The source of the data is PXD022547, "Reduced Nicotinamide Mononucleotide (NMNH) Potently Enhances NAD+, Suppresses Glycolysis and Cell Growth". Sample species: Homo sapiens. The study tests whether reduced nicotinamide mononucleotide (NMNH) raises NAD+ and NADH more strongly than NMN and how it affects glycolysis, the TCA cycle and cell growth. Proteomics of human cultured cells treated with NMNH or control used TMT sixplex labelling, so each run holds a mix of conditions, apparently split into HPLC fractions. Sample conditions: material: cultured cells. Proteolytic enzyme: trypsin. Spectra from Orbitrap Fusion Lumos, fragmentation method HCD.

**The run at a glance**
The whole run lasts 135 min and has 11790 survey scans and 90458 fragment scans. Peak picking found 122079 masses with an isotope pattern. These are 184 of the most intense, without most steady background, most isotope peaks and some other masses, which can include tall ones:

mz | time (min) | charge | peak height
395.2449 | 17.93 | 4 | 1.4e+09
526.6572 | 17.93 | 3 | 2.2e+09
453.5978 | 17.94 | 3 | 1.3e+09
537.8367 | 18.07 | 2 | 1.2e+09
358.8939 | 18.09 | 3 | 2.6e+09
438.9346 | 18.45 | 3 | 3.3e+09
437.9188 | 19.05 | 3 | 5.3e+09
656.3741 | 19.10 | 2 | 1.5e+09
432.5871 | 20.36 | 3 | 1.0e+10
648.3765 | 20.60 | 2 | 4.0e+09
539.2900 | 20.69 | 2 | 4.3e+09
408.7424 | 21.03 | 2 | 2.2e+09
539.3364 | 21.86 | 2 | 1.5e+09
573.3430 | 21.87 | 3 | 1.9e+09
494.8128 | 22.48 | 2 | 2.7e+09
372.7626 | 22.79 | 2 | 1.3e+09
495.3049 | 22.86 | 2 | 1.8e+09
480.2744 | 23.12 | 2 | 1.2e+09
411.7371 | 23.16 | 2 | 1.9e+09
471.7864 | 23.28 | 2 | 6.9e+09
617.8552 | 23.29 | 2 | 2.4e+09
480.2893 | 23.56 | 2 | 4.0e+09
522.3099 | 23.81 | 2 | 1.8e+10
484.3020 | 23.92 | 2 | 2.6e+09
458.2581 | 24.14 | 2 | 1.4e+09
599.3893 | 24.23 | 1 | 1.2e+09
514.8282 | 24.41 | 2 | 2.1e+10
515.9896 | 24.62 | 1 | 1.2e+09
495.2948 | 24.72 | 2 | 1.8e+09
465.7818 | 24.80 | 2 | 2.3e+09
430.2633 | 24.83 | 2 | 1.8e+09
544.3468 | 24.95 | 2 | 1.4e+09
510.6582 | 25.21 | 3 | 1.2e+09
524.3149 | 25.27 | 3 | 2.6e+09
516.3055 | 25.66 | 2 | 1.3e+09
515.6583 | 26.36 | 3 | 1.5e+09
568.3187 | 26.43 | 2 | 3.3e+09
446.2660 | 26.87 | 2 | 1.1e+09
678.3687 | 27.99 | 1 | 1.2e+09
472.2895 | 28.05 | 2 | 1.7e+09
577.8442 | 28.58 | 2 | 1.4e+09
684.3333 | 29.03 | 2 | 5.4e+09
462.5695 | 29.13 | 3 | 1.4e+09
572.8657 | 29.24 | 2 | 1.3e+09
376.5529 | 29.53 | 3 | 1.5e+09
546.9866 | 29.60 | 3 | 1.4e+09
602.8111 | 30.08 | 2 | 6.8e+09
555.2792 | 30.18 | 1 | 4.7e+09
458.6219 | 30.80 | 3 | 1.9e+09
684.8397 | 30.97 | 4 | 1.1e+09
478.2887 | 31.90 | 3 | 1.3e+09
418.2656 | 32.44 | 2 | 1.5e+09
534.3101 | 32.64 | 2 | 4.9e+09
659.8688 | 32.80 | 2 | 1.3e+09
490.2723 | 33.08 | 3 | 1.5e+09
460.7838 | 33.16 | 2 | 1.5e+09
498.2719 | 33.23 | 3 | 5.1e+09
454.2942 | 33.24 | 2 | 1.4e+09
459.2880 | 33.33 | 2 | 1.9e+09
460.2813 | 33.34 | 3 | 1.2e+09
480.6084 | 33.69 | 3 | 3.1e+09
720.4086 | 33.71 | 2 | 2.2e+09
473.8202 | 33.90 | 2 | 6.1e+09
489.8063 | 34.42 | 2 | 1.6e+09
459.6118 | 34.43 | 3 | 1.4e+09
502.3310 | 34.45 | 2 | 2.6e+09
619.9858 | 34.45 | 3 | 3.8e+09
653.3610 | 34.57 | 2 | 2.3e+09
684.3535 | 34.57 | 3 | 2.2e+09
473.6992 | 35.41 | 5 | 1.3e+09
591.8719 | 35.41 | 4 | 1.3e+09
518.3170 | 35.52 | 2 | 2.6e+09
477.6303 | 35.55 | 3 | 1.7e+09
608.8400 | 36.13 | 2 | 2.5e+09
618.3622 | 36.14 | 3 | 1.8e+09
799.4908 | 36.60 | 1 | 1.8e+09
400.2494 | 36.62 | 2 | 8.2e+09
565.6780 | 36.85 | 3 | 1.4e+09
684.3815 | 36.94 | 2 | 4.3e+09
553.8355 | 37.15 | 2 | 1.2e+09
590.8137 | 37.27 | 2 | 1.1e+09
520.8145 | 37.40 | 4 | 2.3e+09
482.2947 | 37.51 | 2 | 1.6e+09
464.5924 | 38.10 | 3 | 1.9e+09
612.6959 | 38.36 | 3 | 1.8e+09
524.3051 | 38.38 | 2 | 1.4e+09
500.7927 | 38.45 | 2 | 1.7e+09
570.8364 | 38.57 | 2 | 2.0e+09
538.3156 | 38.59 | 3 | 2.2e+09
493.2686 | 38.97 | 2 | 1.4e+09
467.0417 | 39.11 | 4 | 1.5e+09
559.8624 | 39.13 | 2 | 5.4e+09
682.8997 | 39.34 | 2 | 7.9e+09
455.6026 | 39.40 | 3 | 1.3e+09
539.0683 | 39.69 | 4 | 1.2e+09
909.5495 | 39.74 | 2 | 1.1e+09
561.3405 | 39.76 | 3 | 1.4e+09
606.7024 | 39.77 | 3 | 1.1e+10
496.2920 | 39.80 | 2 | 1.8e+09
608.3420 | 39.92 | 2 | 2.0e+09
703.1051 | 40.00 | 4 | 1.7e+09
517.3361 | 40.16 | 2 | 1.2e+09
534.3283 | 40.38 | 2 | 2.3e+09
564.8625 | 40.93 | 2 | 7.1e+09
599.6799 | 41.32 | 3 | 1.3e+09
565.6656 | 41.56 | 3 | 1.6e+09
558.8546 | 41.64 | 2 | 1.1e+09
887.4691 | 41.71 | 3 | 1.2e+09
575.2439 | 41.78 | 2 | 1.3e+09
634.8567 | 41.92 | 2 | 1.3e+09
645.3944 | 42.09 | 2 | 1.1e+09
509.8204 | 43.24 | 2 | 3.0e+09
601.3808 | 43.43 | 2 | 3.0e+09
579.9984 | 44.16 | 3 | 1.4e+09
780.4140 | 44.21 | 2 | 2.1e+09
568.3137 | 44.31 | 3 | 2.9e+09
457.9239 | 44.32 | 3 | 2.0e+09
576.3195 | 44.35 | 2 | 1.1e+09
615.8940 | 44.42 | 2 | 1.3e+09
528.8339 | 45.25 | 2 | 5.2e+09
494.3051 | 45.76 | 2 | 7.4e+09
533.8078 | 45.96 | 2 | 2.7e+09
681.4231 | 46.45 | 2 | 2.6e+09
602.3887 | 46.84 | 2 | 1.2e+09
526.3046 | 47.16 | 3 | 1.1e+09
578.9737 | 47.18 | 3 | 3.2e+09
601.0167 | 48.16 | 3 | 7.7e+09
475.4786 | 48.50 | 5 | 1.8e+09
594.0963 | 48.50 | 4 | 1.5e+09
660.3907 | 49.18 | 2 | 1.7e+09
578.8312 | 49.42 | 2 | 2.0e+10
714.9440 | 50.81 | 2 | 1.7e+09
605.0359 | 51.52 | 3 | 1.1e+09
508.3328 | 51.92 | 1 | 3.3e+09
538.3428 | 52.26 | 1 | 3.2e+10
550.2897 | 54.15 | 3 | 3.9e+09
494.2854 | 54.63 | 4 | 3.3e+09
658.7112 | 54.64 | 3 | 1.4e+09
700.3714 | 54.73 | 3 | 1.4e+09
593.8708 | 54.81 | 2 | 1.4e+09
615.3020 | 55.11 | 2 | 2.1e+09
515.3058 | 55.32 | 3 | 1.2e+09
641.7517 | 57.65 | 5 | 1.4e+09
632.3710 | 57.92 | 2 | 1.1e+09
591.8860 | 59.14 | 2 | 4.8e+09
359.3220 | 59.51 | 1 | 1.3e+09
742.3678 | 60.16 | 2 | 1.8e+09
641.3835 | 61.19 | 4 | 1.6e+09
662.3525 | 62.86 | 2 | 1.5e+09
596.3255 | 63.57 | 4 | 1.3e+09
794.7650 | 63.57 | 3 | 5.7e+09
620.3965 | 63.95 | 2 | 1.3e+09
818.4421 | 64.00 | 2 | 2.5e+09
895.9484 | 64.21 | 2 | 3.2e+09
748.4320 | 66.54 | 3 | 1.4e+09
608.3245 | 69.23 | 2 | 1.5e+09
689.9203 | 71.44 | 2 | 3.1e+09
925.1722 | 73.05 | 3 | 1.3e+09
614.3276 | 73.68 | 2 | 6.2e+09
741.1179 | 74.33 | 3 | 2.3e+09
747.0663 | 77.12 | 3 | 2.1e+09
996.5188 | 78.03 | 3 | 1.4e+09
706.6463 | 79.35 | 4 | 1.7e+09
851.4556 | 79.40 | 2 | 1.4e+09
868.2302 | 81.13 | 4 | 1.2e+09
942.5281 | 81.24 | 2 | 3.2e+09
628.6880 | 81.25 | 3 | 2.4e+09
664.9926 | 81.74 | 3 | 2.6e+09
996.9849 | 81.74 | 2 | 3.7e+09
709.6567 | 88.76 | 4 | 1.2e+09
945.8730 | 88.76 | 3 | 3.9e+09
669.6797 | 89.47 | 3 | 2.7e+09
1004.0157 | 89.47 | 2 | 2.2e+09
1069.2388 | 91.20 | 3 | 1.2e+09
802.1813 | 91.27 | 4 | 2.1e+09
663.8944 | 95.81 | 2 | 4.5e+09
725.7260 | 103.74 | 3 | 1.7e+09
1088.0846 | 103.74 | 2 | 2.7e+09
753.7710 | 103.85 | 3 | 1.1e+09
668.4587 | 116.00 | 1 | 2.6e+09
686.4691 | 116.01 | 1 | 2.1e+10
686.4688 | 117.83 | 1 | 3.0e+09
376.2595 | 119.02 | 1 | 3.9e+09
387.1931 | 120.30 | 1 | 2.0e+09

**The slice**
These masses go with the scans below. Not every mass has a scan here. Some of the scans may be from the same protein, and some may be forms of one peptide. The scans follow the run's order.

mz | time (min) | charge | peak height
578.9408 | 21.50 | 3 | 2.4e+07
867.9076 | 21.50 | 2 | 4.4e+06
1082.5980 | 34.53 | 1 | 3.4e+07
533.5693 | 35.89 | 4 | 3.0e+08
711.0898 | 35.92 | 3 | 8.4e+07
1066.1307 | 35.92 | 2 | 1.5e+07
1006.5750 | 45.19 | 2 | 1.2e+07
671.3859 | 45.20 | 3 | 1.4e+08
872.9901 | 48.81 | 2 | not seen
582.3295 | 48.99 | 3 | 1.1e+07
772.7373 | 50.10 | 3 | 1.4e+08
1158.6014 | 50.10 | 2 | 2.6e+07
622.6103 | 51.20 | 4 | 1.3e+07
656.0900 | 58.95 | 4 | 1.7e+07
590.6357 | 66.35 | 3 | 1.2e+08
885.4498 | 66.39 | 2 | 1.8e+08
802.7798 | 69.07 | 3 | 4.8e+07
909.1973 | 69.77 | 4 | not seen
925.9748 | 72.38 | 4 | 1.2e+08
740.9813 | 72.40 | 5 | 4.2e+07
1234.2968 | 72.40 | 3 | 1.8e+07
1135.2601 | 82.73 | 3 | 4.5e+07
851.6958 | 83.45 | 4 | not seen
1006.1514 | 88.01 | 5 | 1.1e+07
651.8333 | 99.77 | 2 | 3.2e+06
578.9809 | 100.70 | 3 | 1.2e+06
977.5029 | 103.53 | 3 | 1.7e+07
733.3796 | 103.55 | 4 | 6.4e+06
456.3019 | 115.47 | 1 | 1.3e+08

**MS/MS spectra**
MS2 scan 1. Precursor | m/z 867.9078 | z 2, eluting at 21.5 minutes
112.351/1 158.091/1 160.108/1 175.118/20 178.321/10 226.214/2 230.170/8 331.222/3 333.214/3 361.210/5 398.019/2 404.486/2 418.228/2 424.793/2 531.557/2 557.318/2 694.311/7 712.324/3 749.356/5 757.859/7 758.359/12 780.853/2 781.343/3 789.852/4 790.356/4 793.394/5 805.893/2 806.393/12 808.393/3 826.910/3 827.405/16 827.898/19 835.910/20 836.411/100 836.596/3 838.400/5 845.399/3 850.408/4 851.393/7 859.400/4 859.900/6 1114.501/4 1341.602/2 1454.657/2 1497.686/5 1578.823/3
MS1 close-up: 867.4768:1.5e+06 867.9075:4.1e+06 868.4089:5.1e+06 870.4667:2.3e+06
Assigned peaks:
y1	175.118
y2	331.222
y4	557.318
b1	361.210
b2	418.228
b7	845.399
b13^2	780.853
y1-NH3	158.091
b7-H2O	827.405
b10-CH4SO	1114.501
a1	333.214
parent-CH4SO^2	835.910
parent-NH3^2	859.400
tag ion	230.170
parent-NH3^2 isotope	859.900
Candidates:
- [TMT6plex]-MGPSGGEGM[Oxidation]EPERR, 90%

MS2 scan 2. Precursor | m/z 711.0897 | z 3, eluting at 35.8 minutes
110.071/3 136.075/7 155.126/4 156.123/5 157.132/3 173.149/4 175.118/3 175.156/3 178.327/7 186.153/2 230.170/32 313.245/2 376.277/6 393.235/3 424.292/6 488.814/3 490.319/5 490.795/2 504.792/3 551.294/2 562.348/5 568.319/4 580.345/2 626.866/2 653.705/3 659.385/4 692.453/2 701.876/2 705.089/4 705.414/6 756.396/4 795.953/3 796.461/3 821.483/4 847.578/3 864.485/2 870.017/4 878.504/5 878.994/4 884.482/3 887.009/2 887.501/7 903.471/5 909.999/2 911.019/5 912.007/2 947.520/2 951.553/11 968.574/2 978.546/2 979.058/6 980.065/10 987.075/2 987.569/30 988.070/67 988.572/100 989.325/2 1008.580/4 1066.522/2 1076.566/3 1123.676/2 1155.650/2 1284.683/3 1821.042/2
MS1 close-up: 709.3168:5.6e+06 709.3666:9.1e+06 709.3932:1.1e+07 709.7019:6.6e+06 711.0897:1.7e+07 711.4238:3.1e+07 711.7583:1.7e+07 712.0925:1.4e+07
Assigned peaks:
y1	376.277
y2	490.319
y3	847.578
y3^2	424.292
y4^2	488.814
y5	1123.676
y5^2	562.348
y6^2	626.866
y8^2	870.017
y8^3	580.345
b1	393.235
b4	1008.580
b4^2	504.792
b5	1155.650
b6	1284.683
b7^2	821.483
b8^2	878.504
parent-H2O^3	705.089
parent-NH3^3	705.414
Imm-Y	136.075
tag ion	230.170
Candidates:
- [TMT6plex]-YK[TMT6plex]EEFEK[TMT6plex]NK[TMT6plex], 99%

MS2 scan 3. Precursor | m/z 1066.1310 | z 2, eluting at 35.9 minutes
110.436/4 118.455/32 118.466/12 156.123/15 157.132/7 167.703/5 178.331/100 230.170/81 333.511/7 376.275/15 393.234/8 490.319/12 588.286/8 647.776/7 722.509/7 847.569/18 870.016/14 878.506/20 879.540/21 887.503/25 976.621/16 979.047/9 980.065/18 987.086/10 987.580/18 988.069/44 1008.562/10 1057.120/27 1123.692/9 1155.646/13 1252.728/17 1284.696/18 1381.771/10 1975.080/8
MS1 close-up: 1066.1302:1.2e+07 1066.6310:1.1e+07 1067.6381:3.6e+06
Same neutral mass as scan 2, at another charge and at about the same time. Shared peaks include scan 2's b5, b6, b8^2, y1, y2, y3, y5 and y8^2.
Assigned peaks:
y1	376.275
y2	490.319
y3	847.569
y4	976.621
y5	1123.692
y6	1252.728
y7	1381.771
y8^2	870.016
b1	393.234
b3	879.540
b4	1008.562
b5	1155.646
b6	1284.696
b8^2	878.506
a2	722.509
parent-H2O^2	1057.120
tag ion	230.170
Candidates:
- [TMT6plex]-YK[TMT6plex]EEFEK[TMT6plex]NK[TMT6plex], 99%

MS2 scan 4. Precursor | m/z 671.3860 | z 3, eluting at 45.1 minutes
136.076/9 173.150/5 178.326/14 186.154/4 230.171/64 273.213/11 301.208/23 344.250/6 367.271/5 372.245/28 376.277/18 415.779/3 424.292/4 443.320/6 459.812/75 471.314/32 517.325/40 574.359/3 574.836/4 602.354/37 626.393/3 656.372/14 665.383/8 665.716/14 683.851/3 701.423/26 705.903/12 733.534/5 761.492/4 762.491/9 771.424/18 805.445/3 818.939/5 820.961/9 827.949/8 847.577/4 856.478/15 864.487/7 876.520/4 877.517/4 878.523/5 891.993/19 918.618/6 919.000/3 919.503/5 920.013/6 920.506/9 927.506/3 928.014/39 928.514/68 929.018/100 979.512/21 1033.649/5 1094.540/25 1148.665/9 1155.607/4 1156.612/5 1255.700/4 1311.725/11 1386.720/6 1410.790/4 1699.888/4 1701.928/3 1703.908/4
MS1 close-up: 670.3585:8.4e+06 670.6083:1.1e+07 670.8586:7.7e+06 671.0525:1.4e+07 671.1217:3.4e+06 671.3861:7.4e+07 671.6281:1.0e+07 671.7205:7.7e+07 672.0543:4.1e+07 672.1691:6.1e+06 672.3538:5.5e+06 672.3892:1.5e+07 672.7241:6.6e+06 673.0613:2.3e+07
Assigned peaks:
y1	376.277
y2	733.534
y2^2	367.271
y3	847.577
y3^2	424.292
y4	918.618
y4^2	459.812
y5	1033.649
y5^2	517.325
y6	1148.665
y6^2	574.836
y7	1311.725
y7^2	656.372
y8	1410.790
y8^2	705.903
y9^2	771.424
y10^2	820.961
y11^2	856.478
b1	301.208
b2	372.245
b3	471.314
b4	602.354
b5	701.423
b6	864.487
b7	979.512
b8	1094.540
b11^2	818.939
y3-NH3^2	415.779
a1	273.213
a2	344.250
a3	443.320
a4	574.359
parent-H2O^3	665.383
parent-NH3^3	665.716
Imm-Y	136.076
tag ion	230.171
Candidates:
- [TMT6plex]-AAVMVYDDANK[TMT6plex]K[TMT6plex], 99%

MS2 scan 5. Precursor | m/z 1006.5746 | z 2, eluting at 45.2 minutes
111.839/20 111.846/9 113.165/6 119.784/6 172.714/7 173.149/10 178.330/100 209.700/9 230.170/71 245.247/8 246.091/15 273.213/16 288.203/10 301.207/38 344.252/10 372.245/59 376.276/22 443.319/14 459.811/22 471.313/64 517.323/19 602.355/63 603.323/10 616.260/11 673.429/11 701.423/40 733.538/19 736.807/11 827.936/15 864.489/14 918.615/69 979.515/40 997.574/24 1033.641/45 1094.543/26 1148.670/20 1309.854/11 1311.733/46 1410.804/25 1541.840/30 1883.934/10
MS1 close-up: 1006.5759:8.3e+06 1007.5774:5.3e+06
The same neutral mass as scan 4, at another charge and at about the same time. Shared peaks include scan 4's b8, y1, y2, y4, y5, y6, y7 and y8.
Assigned peaks:
y1	376.276
y2	733.538
y4	918.615
y5	1033.641
y6	1148.670
y7	1311.733
y8	1410.804
y9	1541.840
b1	301.207
b2	372.245
b3	471.313
b4	602.355
b5	701.423
b6	864.489
b7	979.515
b8	1094.543
a1	273.213
a2	344.252
a3	443.319
a5	673.429
parent-H2O^2	997.574
tag ion	230.170
Candidates:
- [TMT6plex]-AAVMVYDDANK[TMT6plex]K[TMT6plex], 99%

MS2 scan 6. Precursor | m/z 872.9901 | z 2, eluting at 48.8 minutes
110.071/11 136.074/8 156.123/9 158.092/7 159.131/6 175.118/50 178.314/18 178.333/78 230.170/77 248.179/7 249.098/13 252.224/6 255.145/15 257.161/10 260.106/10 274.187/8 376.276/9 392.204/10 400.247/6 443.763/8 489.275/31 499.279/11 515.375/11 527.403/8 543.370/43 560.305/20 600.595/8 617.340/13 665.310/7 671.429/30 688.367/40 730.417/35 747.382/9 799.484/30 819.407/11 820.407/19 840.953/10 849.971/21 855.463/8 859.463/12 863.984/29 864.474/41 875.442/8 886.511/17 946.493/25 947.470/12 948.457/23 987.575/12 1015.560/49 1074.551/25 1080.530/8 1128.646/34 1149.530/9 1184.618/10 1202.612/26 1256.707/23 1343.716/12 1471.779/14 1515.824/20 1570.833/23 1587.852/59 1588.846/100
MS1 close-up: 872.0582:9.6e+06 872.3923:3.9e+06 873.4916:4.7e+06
Assigned peaks:
y1	175.118
y2	274.187
y4	489.275
y5	617.340
y6	730.417
y7	859.463
y8	946.493
y9	1074.551
y10	1202.612
b2	543.370
b3	671.429
b4	799.484
b5	886.511
b6	1015.560
b7	1128.646
b8	1256.707
b9	1343.716
b10	1471.779
y1-NH3	158.092
y2-NH3	257.161
b6-H2O^2	499.279
a2	515.375
parent-H2O^2	863.984
parent-NH3^2	864.474
tag ion	230.170
Candidates:
- [TMT6plex]-LK[Lactyl]QQSELQSQVR, 75%
- something else, 25%

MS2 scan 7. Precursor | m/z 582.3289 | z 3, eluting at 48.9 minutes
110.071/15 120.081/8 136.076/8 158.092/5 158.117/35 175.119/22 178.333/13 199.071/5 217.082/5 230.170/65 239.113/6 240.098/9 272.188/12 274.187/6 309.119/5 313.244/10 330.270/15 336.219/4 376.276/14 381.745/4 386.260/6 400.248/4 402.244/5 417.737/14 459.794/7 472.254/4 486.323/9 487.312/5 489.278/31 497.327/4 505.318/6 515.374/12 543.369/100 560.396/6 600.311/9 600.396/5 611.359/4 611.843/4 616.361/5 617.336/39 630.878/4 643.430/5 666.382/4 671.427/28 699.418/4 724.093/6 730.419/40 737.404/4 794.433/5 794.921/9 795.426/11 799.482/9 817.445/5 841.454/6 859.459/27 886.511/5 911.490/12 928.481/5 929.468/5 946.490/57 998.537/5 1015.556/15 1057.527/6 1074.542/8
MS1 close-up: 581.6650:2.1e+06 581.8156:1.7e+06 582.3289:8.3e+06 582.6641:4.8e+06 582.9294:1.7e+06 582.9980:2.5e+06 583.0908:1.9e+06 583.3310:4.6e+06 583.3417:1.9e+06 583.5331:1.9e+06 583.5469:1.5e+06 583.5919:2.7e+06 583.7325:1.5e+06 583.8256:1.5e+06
Assigned peaks:
y1	175.119
y2	274.187
y3	402.244
y4	489.278
y5	617.336
y6	730.419
y7	859.459
y8	946.490
y9	1074.542
b2	543.369
b2^2	272.188
b3	671.427
b3^2	336.219
b4	799.482
b4^2	400.248
b5	886.511
b6	1015.556
y1-NH3	158.092
y4-NH3	472.254
y5-NH3	600.311
y7-H2O	841.454
y8-H2O	928.481
y8-NH3	929.468
y9-NH3	1057.527
b6-NH3	998.537
a2	515.374
a3	643.430
internal SE-H2O	199.071
internal SE	217.082
tag ion	230.170
Candidates:
- [TMT6plex]-LK[Lactyl]QQSELQSQVR, 75%
- something else, 25%

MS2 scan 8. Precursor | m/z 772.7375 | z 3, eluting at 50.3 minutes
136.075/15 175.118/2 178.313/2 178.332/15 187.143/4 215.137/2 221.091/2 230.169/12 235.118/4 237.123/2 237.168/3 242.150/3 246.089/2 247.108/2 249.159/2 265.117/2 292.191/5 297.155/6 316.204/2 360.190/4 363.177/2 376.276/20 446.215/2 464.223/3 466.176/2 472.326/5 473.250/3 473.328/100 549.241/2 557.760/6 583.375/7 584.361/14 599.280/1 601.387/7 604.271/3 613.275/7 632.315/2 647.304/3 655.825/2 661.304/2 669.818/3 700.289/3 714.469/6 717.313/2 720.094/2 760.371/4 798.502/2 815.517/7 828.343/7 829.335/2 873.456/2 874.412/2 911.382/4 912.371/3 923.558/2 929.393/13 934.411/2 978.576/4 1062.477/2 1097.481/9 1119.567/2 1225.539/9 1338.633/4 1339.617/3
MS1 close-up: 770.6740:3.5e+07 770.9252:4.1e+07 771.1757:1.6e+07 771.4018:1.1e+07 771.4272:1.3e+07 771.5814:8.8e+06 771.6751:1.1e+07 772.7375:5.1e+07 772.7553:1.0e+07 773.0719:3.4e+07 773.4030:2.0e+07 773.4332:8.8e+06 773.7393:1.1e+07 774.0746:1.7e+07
Assigned peaks:
y1	376.276
y2	473.328
y2^2	237.168
y3	601.387
y4	714.469
y5	815.517
y6	978.576
b2	221.091
b4	466.176
b6	700.289
b7	828.343
b8	929.393
b10	1097.481
b10^2	549.241
b11	1225.539
b11^2	613.275
b12	1338.633
b12^2	669.818
y3-H2O	583.375
y3-NH3	584.361
b8-H2O	911.382
b8-NH3	912.371
b11-H2O^2	604.271
b12-NH3^2	661.304
internal TL-CO	187.143
internal TL	215.137
internal PH	235.118
internal YT-CO	237.123
internal QL	242.150
internal MN	246.089
internal YT-H2O	247.108
internal YT	265.117
internal PAQ	297.155
internal PHQ	363.177
internal PHQT	464.223
internal PHQTPA	632.315
Imm-Y	136.075
tag ion	230.169
Candidates:
- YGMNPHQTPAQLYTLQPK[TMT6plex], 99%

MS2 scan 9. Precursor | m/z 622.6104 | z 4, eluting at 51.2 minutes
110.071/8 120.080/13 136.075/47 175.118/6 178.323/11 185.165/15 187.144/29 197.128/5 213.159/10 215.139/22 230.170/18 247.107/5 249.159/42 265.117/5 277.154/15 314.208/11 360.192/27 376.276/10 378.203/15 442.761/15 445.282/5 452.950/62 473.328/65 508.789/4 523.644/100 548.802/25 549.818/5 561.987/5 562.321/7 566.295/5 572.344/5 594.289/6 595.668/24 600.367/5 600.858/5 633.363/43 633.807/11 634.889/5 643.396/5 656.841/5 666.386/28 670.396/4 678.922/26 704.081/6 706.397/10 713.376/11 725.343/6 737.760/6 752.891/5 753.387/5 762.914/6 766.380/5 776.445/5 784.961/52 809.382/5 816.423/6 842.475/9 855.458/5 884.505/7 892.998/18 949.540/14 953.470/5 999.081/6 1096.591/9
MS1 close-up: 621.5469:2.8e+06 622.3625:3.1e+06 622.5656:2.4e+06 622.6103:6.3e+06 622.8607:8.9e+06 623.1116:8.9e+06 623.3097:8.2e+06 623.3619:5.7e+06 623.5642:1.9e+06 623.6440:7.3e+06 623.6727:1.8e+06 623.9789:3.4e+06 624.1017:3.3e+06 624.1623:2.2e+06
Assigned peaks:
y1	376.276
y2	473.328
y8^2	678.922
y8^3	452.950
y10^2	784.961
y10^3	523.644
y11^2	842.475
y11^3	561.987
y12^2	892.998
y12^3	595.668
y13^2	949.540
y13^3	633.363
y14^2	999.081
y14^3	666.386
y15^3	704.081
y16^3	737.760
b2	277.154
b3	378.203
y7-NH3^2	634.889
y10-NH3^2	776.445
b3-H2O	360.192
b5-H2O	572.344
a2	249.159
internal LV-CO	185.165
internal TL-CO	187.144
internal TL-H2O	197.128
internal LV	213.159
internal TL	215.139
internal YT-H2O	247.107
internal YT	265.117
internal TLV	314.208
Imm-Y	136.075
tag ion	230.170
y11^3 isotope	562.321
Candidates:
- LYTLVLTDPDAPSRK[TMT6plex]DPK[TMT6plex], 99%

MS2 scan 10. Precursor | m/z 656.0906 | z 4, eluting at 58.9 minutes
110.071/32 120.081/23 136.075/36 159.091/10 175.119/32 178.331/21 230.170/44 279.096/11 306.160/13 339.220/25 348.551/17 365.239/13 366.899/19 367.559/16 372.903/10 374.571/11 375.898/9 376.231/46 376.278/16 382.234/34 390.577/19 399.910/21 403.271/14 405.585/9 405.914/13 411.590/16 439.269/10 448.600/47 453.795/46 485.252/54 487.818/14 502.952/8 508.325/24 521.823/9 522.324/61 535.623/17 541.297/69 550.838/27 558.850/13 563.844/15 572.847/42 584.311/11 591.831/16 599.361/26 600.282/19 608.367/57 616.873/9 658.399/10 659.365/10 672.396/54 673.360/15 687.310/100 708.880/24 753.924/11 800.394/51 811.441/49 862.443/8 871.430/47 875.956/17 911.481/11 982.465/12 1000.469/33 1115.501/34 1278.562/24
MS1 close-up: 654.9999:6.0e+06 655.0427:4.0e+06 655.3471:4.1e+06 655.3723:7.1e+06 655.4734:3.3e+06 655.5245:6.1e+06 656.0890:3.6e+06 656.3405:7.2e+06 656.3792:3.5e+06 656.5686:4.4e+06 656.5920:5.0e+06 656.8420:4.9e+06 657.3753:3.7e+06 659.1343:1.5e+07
Assigned peaks:
y1	175.119
y3	485.252
y4	600.282
y5	687.310
y6	800.394
y7	871.430
y8	1000.469
y9	1115.501
y10	1278.562
b3^2	403.271
b4^2	453.795
b5^2	522.324
b5^3	348.551
b6^2	572.847
b6^3	382.234
b7^2	608.367
b7^3	405.914
b8^2	672.396
b8^3	448.600
b9^2	753.924
b9^3	502.952
b10^2	811.441
b10^3	541.297
b11^2	875.956
b11^3	584.311
b12^2	911.481
y8-H2O	982.465
b6-H2O^2	563.844
b7-H2O^2	599.361
internal YD	279.096
Imm-H	110.071
Imm-F	120.081
Imm-Y	136.075
tag ion	230.170
Candidates:
- [TMT6plex]-K[TMT6plex]AFTHTAQYDEAISDYFR, 99%

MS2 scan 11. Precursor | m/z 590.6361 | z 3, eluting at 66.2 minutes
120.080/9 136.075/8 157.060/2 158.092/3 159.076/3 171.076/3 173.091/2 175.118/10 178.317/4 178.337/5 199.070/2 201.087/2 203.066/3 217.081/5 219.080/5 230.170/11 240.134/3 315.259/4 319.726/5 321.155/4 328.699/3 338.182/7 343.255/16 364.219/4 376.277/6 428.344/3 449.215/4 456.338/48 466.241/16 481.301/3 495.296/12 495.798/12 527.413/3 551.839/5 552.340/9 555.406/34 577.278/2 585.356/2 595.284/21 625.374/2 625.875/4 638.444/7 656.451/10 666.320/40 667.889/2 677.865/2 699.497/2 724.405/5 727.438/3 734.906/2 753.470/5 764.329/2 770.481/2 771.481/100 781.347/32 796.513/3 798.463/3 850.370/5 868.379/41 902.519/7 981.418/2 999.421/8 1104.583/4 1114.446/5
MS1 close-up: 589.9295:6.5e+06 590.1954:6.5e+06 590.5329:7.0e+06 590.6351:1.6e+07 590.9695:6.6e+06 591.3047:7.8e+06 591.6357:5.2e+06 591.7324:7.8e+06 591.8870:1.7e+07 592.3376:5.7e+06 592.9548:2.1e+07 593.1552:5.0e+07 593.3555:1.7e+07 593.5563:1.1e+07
Assigned peaks:
y1	175.118
y2	338.182
y3	466.241
y4	595.284
y5	666.320
y6	781.347
y7	868.379
y8	999.421
y9	1114.446
b1	343.255
b2	456.338
b3	555.406
b4	656.451
b5	771.481
b6	902.519
b8	1104.583
y1-NH3	158.092
y2-NH3	321.155
y3-NH3	449.215
y4-H2O	577.278
y7-H2O	850.370
y8-H2O	981.418
b4-H2O	638.444
b5-H2O	753.470
a1	315.259
a2	428.344
a3	527.413
internal AE-CO	173.091
internal TD-H2O	199.070
internal AE	201.087
internal SD	203.066
internal TD	217.081
internal MS	219.080
Imm-Y	136.075
tag ion	230.170
Candidates:
- [TMT6plex]-LLVTDMSDAEQYR, 99%

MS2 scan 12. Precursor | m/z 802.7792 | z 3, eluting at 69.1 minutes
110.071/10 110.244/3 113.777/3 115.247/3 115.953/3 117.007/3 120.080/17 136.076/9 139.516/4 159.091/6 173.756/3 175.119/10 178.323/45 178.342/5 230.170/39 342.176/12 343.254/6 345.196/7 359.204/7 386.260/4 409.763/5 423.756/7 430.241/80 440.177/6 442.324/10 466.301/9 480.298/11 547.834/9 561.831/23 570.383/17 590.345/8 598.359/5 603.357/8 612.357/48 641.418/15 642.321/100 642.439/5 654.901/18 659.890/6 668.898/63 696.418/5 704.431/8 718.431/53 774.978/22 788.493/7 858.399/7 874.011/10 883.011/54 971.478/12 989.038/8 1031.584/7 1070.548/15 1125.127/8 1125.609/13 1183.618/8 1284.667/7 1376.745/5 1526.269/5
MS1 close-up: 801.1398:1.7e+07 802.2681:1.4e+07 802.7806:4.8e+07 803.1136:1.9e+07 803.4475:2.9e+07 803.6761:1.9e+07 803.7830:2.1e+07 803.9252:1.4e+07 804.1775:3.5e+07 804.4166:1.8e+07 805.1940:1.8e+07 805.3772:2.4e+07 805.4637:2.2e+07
Assigned peaks:
y1	175.119
y3	359.204
y4	430.241
y6	642.321
y8	858.399
y9	971.478
y10	1070.548
y11	1183.618
y12	1284.667
y17^2	1031.584
b1	345.196
b4^2	423.756
b5^2	480.298
b6^2	561.831
b7^2	612.357
b8^2	668.898
b9^2	718.431
b10^2	774.978
b12^2	883.011
b14^2	989.038
y3-NH3	342.176
b7-H2O^2	603.357
b8-H2O^2	659.890
b12-H2O^2	874.011
Imm-Y	136.076
tag ion	230.170
Candidates:
- [TMT6plex]-DSGK[TMT6plex]LYTLVLTDPDAPSR, 99%

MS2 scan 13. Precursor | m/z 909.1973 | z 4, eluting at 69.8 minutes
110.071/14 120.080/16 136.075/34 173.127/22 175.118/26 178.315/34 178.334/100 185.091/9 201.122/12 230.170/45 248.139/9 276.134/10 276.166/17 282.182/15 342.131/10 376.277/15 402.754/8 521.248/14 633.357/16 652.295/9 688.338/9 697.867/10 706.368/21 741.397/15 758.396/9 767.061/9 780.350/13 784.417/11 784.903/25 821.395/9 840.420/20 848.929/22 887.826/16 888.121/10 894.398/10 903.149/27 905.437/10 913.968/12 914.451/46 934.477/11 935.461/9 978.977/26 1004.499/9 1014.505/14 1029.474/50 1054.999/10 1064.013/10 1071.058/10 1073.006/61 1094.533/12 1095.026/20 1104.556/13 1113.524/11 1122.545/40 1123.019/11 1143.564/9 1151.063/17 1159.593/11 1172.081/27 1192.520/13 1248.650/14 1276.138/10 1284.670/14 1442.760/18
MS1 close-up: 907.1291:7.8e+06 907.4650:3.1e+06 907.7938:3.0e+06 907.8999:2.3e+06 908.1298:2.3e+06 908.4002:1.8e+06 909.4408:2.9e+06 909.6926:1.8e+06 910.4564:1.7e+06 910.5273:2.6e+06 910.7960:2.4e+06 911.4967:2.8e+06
Assigned peaks:
y1	175.118
y2	276.166
y6	706.368
y7	821.395
y9^2	633.357
y10^2	697.867
y11^2	741.397
y12^2	784.903
y13^2	848.929
y14^2	914.451
y15^2	978.977
y17^2	1073.006
y18^2	1122.545
y19^2	1172.081
b2	201.122
b6	688.338
b9	1029.474
b10	1192.520
y9-NH3	1248.650
y13-NH3^2	840.420
y14-H2O^2	905.437
y17-H2O^2	1064.013
y18-H2O^2	1113.524
b3-H2O	282.182
a2	173.127
internal PED	342.131
Imm-Y	136.075
tag ion	230.170
Candidates:
- VTVVC[Carbamidomethyl]EPEDYVVVSTEMQSSESK[TMT6plex]DTSLETR, 90%

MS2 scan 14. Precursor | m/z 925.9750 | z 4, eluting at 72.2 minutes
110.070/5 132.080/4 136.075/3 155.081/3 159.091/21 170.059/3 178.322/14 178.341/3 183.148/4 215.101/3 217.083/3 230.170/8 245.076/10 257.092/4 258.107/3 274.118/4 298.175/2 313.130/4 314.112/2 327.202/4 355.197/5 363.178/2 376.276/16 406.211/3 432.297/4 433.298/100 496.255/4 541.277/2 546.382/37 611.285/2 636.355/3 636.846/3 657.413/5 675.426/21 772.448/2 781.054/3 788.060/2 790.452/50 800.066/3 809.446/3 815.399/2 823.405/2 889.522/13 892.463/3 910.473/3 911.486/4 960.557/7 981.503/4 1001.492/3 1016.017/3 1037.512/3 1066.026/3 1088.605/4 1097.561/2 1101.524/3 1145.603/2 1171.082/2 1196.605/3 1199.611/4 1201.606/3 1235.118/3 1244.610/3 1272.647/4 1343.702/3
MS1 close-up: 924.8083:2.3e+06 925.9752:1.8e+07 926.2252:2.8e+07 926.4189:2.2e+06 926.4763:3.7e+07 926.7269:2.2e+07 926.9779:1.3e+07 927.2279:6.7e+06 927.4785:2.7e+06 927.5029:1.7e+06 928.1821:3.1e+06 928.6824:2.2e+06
Assigned peaks:
y1	376.276
y2	433.298
y3	546.382
y4	675.426
y5	790.452
y6	889.522
y7	960.557
y9	1088.605
b2	274.118
b5	541.277
b10	1097.561
y4-H2O	657.413
y5-H2O	772.448
b3-H2O	313.130
internal GP	155.081
internal VD	215.101
internal DE-CO	217.083
internal DE	245.076
internal QE	258.107
internal PLS	298.175
internal SGPL	355.197
internal PQH	363.178
Imm-H	110.070
Imm-Y	136.075
Imm-W	159.091
tag ion	230.170
Candidates:
- WSGPLSLQEVDEQPQHPLHVTYAGAAVDELGK[TMT6plex], 90%

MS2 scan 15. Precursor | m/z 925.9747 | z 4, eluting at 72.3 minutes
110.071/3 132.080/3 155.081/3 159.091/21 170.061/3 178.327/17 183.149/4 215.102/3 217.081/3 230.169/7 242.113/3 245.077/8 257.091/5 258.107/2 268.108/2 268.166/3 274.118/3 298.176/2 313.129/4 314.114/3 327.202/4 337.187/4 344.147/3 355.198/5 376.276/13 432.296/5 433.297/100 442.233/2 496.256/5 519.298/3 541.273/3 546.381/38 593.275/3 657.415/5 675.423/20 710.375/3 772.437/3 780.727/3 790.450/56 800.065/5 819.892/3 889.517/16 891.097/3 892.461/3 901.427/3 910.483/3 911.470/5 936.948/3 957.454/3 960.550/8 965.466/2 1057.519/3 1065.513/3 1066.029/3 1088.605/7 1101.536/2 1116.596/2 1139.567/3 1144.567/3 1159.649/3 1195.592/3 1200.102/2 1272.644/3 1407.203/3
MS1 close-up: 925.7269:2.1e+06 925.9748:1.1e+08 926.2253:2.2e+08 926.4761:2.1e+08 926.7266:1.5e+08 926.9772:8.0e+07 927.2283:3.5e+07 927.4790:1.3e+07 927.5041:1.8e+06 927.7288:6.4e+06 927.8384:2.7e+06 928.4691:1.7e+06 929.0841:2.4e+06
The same precursor as scan 14 and at about the same time. Shared peaks include scan 14's y1, y2, y3, y4, y5, y6, y7 and y9.
Assigned peaks:
y1	376.276
y2	433.297
y3	546.381
y4	675.423
y5	790.450
y6	889.517
y7	960.550
y9	1088.605
y10	1159.649
y19^2	1116.596
b2	274.118
b5	541.273
b20^2	1139.567
y4-H2O	657.415
y5-H2O	772.437
b3-H2O	313.129
internal GP	155.081
internal VD	215.102
internal DE-CO	217.081
internal SGP	242.113
internal DE	245.077
internal QE	258.107
internal GPL	268.166
internal PLS	298.176
internal EVD	344.147
internal SGPL	355.198
internal PQHPLH	710.375
Imm-H	110.071
Imm-W	159.091
tag ion	230.169
Candidates:
- WSGPLSLQEVDEQPQHPLHVTYAGAAVDELGK[TMT6plex], 90%

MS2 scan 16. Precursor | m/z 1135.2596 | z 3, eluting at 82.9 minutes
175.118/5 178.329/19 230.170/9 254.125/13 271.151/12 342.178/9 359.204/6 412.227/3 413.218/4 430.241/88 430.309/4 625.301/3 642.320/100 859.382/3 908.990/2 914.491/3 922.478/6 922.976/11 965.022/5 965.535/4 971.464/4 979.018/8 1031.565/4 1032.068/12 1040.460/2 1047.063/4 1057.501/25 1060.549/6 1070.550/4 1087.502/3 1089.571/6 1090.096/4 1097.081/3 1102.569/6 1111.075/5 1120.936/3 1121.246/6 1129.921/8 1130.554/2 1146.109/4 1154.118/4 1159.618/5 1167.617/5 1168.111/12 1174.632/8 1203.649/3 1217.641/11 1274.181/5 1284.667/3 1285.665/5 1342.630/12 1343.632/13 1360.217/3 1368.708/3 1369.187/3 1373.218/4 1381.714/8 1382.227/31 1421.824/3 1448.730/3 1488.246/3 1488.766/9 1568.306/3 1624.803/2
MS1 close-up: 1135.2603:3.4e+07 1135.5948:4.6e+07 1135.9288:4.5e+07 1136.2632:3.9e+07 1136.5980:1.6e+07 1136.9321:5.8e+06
Against scan 12, this peptide measures about 997.44 Da heavier. The peaks in common include scan 12's y1, y3, y4, y6, y9, y10, y12 and y17^2. Moved by the same mass, divided by the ion's charge: scan 12's b1 to 1342.630 (b12 here), b4^2 to 922.478 (b15^2 here), b5^2 to 979.018 (b16^2 here), b6^2 to 1060.549 (b17^2 here), b7^2 to 1111.075 (b18^2 here).
Assigned peaks:
y1	175.118
y3	359.204
y4	430.241
y6	642.320
y9	971.464
y10	1070.550
y12	1284.667
y17^2	1031.565
b2	271.151
b9	1057.501
b12	1342.630
b15^2	922.478
b16^2	979.018
b17^2	1060.549
b18^2	1111.075
b19^2	1167.617
b23^2	1381.714
y3-NH3	342.178
y4-H2O	412.227
y4-NH3	413.218
y6-NH3	625.301
b2-NH3	254.125
b9-NH3	1040.460
b18-NH3^2	1102.569
b23-NH3^2	1373.218
tag ion	230.170
b15^2 isotope	922.976
b19^2 isotope	1168.111
b12 isotope	1343.632
Candidates:
- NRPTSISWDGLDSGK[TMT6plex]LYTLVLTDPDAPSR, 90%

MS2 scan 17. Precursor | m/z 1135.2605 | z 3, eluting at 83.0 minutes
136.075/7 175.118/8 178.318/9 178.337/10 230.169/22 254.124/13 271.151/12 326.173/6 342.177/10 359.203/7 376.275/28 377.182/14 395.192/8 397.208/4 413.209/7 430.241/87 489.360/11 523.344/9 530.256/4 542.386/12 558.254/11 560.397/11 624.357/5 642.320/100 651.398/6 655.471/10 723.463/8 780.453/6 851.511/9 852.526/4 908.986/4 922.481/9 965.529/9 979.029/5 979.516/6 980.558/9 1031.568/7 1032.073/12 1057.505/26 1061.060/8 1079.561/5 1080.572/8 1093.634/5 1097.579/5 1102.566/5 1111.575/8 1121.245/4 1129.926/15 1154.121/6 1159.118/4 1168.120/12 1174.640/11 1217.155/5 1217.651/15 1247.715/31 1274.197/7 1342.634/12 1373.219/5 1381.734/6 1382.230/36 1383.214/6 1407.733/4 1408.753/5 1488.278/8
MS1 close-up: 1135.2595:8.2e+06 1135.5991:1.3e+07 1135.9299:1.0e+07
The same precursor as scan 16 and at about the same time. Recurring here: that scan's b15^2, b16^2, b23^2, y1, y3, y4, y6 and y17^2.
Assigned peaks:
y1	175.118
y3	359.203
y4	430.241
y6	642.320
y17^2	1031.568
b2	271.151
b9	1057.505
b12	1342.634
b15^2	922.481
b16^2	979.029
b20^2	1217.155
b23^2	1381.734
y3-NH3	342.177
y4-NH3	413.209
y18-NH3^2	1080.572
b2-NH3	254.124
b18-NH3^2	1102.566
b19-NH3^2	1159.118
b23-NH3^2	1373.219
Imm-Y	136.075
tag ion	230.169
y17^2 isotope	1032.073
Candidates:
- NRPTSISWDGLDSGK[TMT6plex]LYTLVLTDPDAPSR, 90%

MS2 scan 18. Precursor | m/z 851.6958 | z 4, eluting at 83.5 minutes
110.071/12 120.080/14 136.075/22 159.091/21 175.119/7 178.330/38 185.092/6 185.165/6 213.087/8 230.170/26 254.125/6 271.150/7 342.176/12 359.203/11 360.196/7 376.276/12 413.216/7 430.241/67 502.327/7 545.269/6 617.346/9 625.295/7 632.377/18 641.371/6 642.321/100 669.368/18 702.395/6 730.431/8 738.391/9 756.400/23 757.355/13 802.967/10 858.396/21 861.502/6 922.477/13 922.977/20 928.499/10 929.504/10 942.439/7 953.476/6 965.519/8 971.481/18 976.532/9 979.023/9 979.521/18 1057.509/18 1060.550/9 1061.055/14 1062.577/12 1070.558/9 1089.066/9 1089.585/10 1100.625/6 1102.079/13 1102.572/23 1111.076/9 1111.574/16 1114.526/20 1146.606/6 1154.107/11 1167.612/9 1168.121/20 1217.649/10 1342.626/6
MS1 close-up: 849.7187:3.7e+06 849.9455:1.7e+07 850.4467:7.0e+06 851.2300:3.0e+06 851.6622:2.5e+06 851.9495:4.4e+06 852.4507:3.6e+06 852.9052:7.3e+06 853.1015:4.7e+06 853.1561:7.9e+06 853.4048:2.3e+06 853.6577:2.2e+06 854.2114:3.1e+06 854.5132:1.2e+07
Same neutral mass as scan 16, at another charge. The peaks in common include scan 16's b18^2, b19^2, y1, y3, y4, y6, y9 and y10.
Assigned peaks:
y1	175.119
y3	359.203
y4	430.241
y5	545.269
y6	642.321
y7	757.355
y8	858.396
y9	971.481
y10	1070.558
b2	271.150
b6	669.368
b7	756.400
b9	1057.509
b10	1114.526
b12	1342.626
b15^2	922.477
b16^2	979.023
b17^2	1060.550
b18^2	1111.076
b19^2	1167.612
y3-NH3	342.176
y4-NH3	413.216
y6-NH3	625.295
y9-H2O	953.476
b2-NH3	254.125
b7-H2O	738.391
b18-H2O^2	1102.079
b18-NH3^2	1102.572
a6	641.371
internal PS	185.092
internal DP	213.087
internal DSGK[TMT6plex]	617.346
Imm-Y	136.075
Imm-W	159.091
tag ion	230.170
b15^2 isotope	922.977
b16^2 isotope	979.521
b17^2 isotope	1061.055
b18^2 isotope	1111.574
b19^2 isotope	1168.121
Candidates:
- NRPTSISWDGLDSGK[TMT6plex]LYTLVLTDPDAPSR, 99%

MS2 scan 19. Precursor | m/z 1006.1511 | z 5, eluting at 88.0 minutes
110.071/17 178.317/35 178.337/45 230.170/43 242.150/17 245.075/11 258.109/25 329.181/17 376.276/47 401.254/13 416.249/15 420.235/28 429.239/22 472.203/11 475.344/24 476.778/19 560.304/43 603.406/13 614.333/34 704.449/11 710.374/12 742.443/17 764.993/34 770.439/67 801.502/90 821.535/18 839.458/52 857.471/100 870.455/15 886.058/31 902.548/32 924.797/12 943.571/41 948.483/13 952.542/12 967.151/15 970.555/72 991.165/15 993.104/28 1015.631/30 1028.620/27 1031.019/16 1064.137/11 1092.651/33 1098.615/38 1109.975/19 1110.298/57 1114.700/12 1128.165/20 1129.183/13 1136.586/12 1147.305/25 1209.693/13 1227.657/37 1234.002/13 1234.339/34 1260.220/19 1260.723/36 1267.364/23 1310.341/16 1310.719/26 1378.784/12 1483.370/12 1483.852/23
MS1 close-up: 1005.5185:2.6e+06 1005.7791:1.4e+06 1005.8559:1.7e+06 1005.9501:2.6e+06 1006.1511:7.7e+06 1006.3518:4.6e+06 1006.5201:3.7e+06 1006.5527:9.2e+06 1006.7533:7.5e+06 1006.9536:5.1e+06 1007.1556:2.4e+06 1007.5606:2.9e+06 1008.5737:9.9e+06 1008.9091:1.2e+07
Assigned peaks:
y1	376.276
y2	475.344
y3	603.406
y4	704.449
y5	801.502
y5^2	401.254
y6	902.548
y7	1015.631
y8	1114.700
y10^2	764.993
y11^2	821.535
y12^2	886.058
y13^2	943.571
y14^2	993.104
y15^2	1028.620
y16^2	1064.137
y17^2	1092.651
y18^2	1128.165
y19^2	1209.693
y20^2	1260.220
y24^2	1483.370
y27^3	1109.975
y30^3	1234.002
b1	416.249
b3	560.304
b5	770.439
b6	857.471
b7	970.555
b8	1098.615
b9	1227.657
b16^2	1031.019
b24^3	967.151
b6-H2O	839.458
b7-H2O	952.542
a5	742.443
internal LQ	242.150
internal DE	245.075
internal QE	258.109
internal SLQ	329.181
internal QEVD	472.203
internal PQHPLH	710.374
Imm-H	110.071
tag ion	230.170
y30^3 isotope	1234.339
y20^2 isotope	1260.723
Candidates:
- [TMT6plex]-WSGPLSLQEVDEQPQHPLHVTYAGAAVDELGK[TMT6plex]VLTPTQVK[TMT6plex] at M+1, 99%

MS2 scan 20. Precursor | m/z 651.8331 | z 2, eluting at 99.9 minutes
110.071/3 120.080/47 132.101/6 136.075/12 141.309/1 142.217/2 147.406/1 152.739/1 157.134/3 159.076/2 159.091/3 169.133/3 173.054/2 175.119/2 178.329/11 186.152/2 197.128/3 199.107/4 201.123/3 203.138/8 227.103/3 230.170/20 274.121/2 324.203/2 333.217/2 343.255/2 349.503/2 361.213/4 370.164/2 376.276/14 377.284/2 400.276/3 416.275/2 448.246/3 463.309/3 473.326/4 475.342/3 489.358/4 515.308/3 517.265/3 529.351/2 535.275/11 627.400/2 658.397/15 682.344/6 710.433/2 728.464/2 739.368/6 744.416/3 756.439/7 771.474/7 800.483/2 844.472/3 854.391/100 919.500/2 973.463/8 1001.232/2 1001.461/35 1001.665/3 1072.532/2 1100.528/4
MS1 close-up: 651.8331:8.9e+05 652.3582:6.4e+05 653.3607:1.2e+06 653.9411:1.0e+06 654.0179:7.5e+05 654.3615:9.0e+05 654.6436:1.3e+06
Assigned peaks:
y1	132.101
y2	203.138
b1	361.213
b2	448.246
b3	535.275
b4	682.344
b5	739.368
b6	854.391
b7	1001.461
b8	1100.528
b3-H2O	517.265
a1	333.217
a7	973.463
a8	1072.532
internal GD	173.054
Imm-F	120.080
tag ion	230.170
Candidates:
- [TMT6plex]-MSSFGDFVAL, 99%

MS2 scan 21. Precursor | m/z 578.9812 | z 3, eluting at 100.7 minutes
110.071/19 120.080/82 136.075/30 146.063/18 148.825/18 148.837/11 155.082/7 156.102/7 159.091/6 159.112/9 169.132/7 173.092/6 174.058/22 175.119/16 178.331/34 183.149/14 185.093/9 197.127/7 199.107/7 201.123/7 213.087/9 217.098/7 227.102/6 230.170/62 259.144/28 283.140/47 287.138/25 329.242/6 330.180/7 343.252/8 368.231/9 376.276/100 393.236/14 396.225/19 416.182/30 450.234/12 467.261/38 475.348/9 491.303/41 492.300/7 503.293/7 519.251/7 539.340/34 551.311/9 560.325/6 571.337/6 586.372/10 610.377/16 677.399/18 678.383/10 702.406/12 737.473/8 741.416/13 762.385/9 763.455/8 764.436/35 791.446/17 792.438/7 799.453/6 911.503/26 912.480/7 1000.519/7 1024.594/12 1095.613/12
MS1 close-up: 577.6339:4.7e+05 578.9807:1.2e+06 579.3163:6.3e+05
Assigned peaks:
y1	376.276
y2	491.303
y4	677.399
y5	764.436
y6	911.503
y7	1024.594
b1	174.058
y3-H2O	560.325
a1	146.063
a2	217.098
internal PGQ	283.140
internal PGQL	396.225
internal PGQLA	467.261
Imm-F	120.080
tag ion	230.170
Candidates:
- [Acetyl]-MAPGQLALFSVSDK[TMT6plex], 99%

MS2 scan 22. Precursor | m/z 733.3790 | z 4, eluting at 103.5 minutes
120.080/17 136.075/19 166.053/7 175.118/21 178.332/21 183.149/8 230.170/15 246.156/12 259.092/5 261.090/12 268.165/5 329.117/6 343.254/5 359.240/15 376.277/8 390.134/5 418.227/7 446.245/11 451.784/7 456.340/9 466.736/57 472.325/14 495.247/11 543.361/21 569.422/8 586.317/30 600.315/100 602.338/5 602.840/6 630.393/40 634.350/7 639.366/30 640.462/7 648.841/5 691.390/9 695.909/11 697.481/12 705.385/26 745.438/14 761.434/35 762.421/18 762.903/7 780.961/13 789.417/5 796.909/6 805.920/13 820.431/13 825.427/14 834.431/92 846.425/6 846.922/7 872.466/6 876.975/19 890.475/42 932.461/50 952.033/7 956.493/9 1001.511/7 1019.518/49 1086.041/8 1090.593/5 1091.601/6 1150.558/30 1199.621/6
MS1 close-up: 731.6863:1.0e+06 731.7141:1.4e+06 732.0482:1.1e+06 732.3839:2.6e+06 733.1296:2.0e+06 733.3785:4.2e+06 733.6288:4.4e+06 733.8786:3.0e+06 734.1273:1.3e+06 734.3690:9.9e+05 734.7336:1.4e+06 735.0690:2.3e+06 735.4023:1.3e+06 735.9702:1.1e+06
Assigned peaks:
y1	175.118
y2	246.156
y3	359.240
y4	472.325
y5	543.361
y6	630.393
y7	761.434
y8	890.475
y9	1019.518
y10	1150.558
y22^2	1086.041
b2	446.245
b7	932.461
b7^2	466.736
b8^2	495.247
b10	1199.621
b10^2	600.315
b11^2	648.841
b12^2	705.385
b15^2	805.920
b16^2	834.431
b18^2	956.493
y8-H2O	872.466
y9-H2O	1001.511
b15-H2O^2	796.909
b16-H2O^2	825.427
internal EE	259.092
internal ME	261.090
internal GPL	268.165
internal MEE	390.134
tag ion	230.170
Candidates:
- [TMT6plex]-TDTGRGN[Deamidated]GPLPLGGSGLMEEMSALLAR, 95%

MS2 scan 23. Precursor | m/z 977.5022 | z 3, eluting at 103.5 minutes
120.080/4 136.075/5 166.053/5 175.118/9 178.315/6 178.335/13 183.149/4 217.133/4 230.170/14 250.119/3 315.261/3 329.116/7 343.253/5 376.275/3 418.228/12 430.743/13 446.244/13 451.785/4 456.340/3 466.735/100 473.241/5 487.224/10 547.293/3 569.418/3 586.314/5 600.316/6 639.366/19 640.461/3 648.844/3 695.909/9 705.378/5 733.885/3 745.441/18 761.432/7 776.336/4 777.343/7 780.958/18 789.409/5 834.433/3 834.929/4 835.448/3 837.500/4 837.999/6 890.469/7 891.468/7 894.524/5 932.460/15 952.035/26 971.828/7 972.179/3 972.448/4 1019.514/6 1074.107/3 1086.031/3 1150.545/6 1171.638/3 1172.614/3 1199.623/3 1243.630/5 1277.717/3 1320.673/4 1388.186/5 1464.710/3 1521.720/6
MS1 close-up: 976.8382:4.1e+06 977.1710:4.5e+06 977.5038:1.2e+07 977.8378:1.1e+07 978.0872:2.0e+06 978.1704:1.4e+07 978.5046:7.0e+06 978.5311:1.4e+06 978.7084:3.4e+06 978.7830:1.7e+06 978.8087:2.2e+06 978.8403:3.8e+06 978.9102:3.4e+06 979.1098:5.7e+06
The same neutral mass as scan 22, in a different charge state and at about the same time. Recurring here: that scan's b12^2, b16^2, y1, y7, y8, y9, y10 and y22^2.
Assigned peaks:
y1	175.118
y7	761.432
y8	890.469
y9	1019.514
y10	1150.545
y12	1320.673
y14	1464.710
y15	1521.720
y22^2	1086.031
b2	446.244
b3	547.293
b7	932.460
b7^2	466.735
b10	1199.623
b10^2	600.316
b11^2	648.844
b12^2	705.378
b13^2	733.885
b16^2	834.433
b4-H2O	586.314
b8-NH3	972.448
parent-NH3^3	971.828
tag ion	230.170
b16^2 isotope	834.929
y8 isotope	891.468
Candidates:
- [TMT6plex]-TDTGRGN[Deamidated]GPLPLGGSGLMEEMSALLAR, 98%

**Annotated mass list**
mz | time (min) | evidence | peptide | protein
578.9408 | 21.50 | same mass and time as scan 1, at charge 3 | [TMT6plex]-MGPSGGEGM[Oxidation]EPERR | LASP1
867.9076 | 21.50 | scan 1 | [TMT6plex]-MGPSGGEGM[Oxidation]EPERR | LASP1
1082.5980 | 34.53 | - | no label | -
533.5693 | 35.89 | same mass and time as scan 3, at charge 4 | [TMT6plex]-YK[TMT6plex]EEFEK[TMT6plex]NK[TMT6plex] | LASP1
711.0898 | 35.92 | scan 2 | [TMT6plex]-YK[TMT6plex]EEFEK[TMT6plex]NK[TMT6plex] | LASP1
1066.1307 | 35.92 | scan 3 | [TMT6plex]-YK[TMT6plex]EEFEK[TMT6plex]NK[TMT6plex] | LASP1
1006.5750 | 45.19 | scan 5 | [TMT6plex]-AAVMVYDDANK[TMT6plex]K[TMT6plex] | ENAH
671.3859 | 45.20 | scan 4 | [TMT6plex]-AAVMVYDDANK[TMT6plex]K[TMT6plex] | ENAH
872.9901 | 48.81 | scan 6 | [TMT6plex]-LK[Lactyl]QQSELQSQVR (uncertain) | LASP1, if the peptide is right
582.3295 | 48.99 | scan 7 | [TMT6plex]-LK[Lactyl]QQSELQSQVR (uncertain) | LASP1, if the peptide is right
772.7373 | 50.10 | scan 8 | YGMNPHQTPAQLYTLQPK[TMT6plex] | ATIC
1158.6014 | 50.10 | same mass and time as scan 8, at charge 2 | YGMNPHQTPAQLYTLQPK[TMT6plex] | ATIC
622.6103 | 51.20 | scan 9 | LYTLVLTDPDAPSRK[TMT6plex]DPK[TMT6plex] | PEBP1
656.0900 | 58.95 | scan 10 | [TMT6plex]-K[TMT6plex]AFTHTAQYDEAISDYFR | ATIC
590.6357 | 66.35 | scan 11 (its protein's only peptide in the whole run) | [TMT6plex]-LLVTDMSDAEQYR | HAT1 (rests on one peptide)
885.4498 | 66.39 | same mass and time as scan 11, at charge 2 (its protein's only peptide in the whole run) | [TMT6plex]-LLVTDMSDAEQYR | HAT1 (rests on one peptide)
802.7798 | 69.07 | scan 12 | [TMT6plex]-DSGK[TMT6plex]LYTLVLTDPDAPSR | PEBP1
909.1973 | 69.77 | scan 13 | VTVVC[Carbamidomethyl]EPEDYVVVSTEMQSSESK[TMT6plex]DTSLETR | ATIC
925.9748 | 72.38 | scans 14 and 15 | WSGPLSLQEVDEQPQHPLHVTYAGAAVDELGK[TMT6plex] | PEBP1
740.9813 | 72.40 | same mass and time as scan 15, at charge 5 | WSGPLSLQEVDEQPQHPLHVTYAGAAVDELGK[TMT6plex] | PEBP1
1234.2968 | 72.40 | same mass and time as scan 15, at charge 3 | WSGPLSLQEVDEQPQHPLHVTYAGAAVDELGK[TMT6plex] | PEBP1
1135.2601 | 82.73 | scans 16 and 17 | NRPTSISWDGLDSGK[TMT6plex]LYTLVLTDPDAPSR | PEBP1
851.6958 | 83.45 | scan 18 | NRPTSISWDGLDSGK[TMT6plex]LYTLVLTDPDAPSR | PEBP1
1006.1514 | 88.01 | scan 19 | [TMT6plex]-WSGPLSLQEVDEQPQHPLHVTYAGAAVDELGK[TMT6plex]VLTPTQVK[TMT6plex] at M+1 | PEBP1
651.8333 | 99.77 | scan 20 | [TMT6plex]-MSSFGDFVAL | ATIC
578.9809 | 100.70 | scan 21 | [Acetyl]-MAPGQLALFSVSDK[TMT6plex] | ATIC
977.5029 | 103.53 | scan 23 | [TMT6plex]-TDTGRGN[Deamidated]GPLPLGGSGLMEEMSALLAR | ENAH
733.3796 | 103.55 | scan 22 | [TMT6plex]-TDTGRGN[Deamidated]GPLPLGGSGLMEEMSALLAR | ENAH
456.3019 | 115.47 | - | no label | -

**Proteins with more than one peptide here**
- Scans 1, 2 and 3: 2 peptides of LIM and SH3 domain protein 1 (LASP1, Q14847). These scans cover residues 86-94 and 131-144 of its 261 residues. Scans 6 and 7 may belong here too.
- Scans 4, 5, 22 and 23: 2 peptides of Protein enabled homolog (ENAH, Q8N8S7). These scans cover residues 11-22 and 428-454 of its 591 residues.
- Scans 8, 10, 13, 20 and 21: 5 peptides of Bifunctional purine biosynthesis protein ATIC (ATIC, P31939). These scans cover residues 1-14, 142-171, 177-194, 208-225 and 312-321 of its 592 residues.
- Scans 9, 12, 14, 15, 16, 17, 18 and 19: 5 peptides of Phosphatidylethanolamine-binding protein 1 (PEBP1, P30086). These scans cover residues 8-80 of its 187 residues.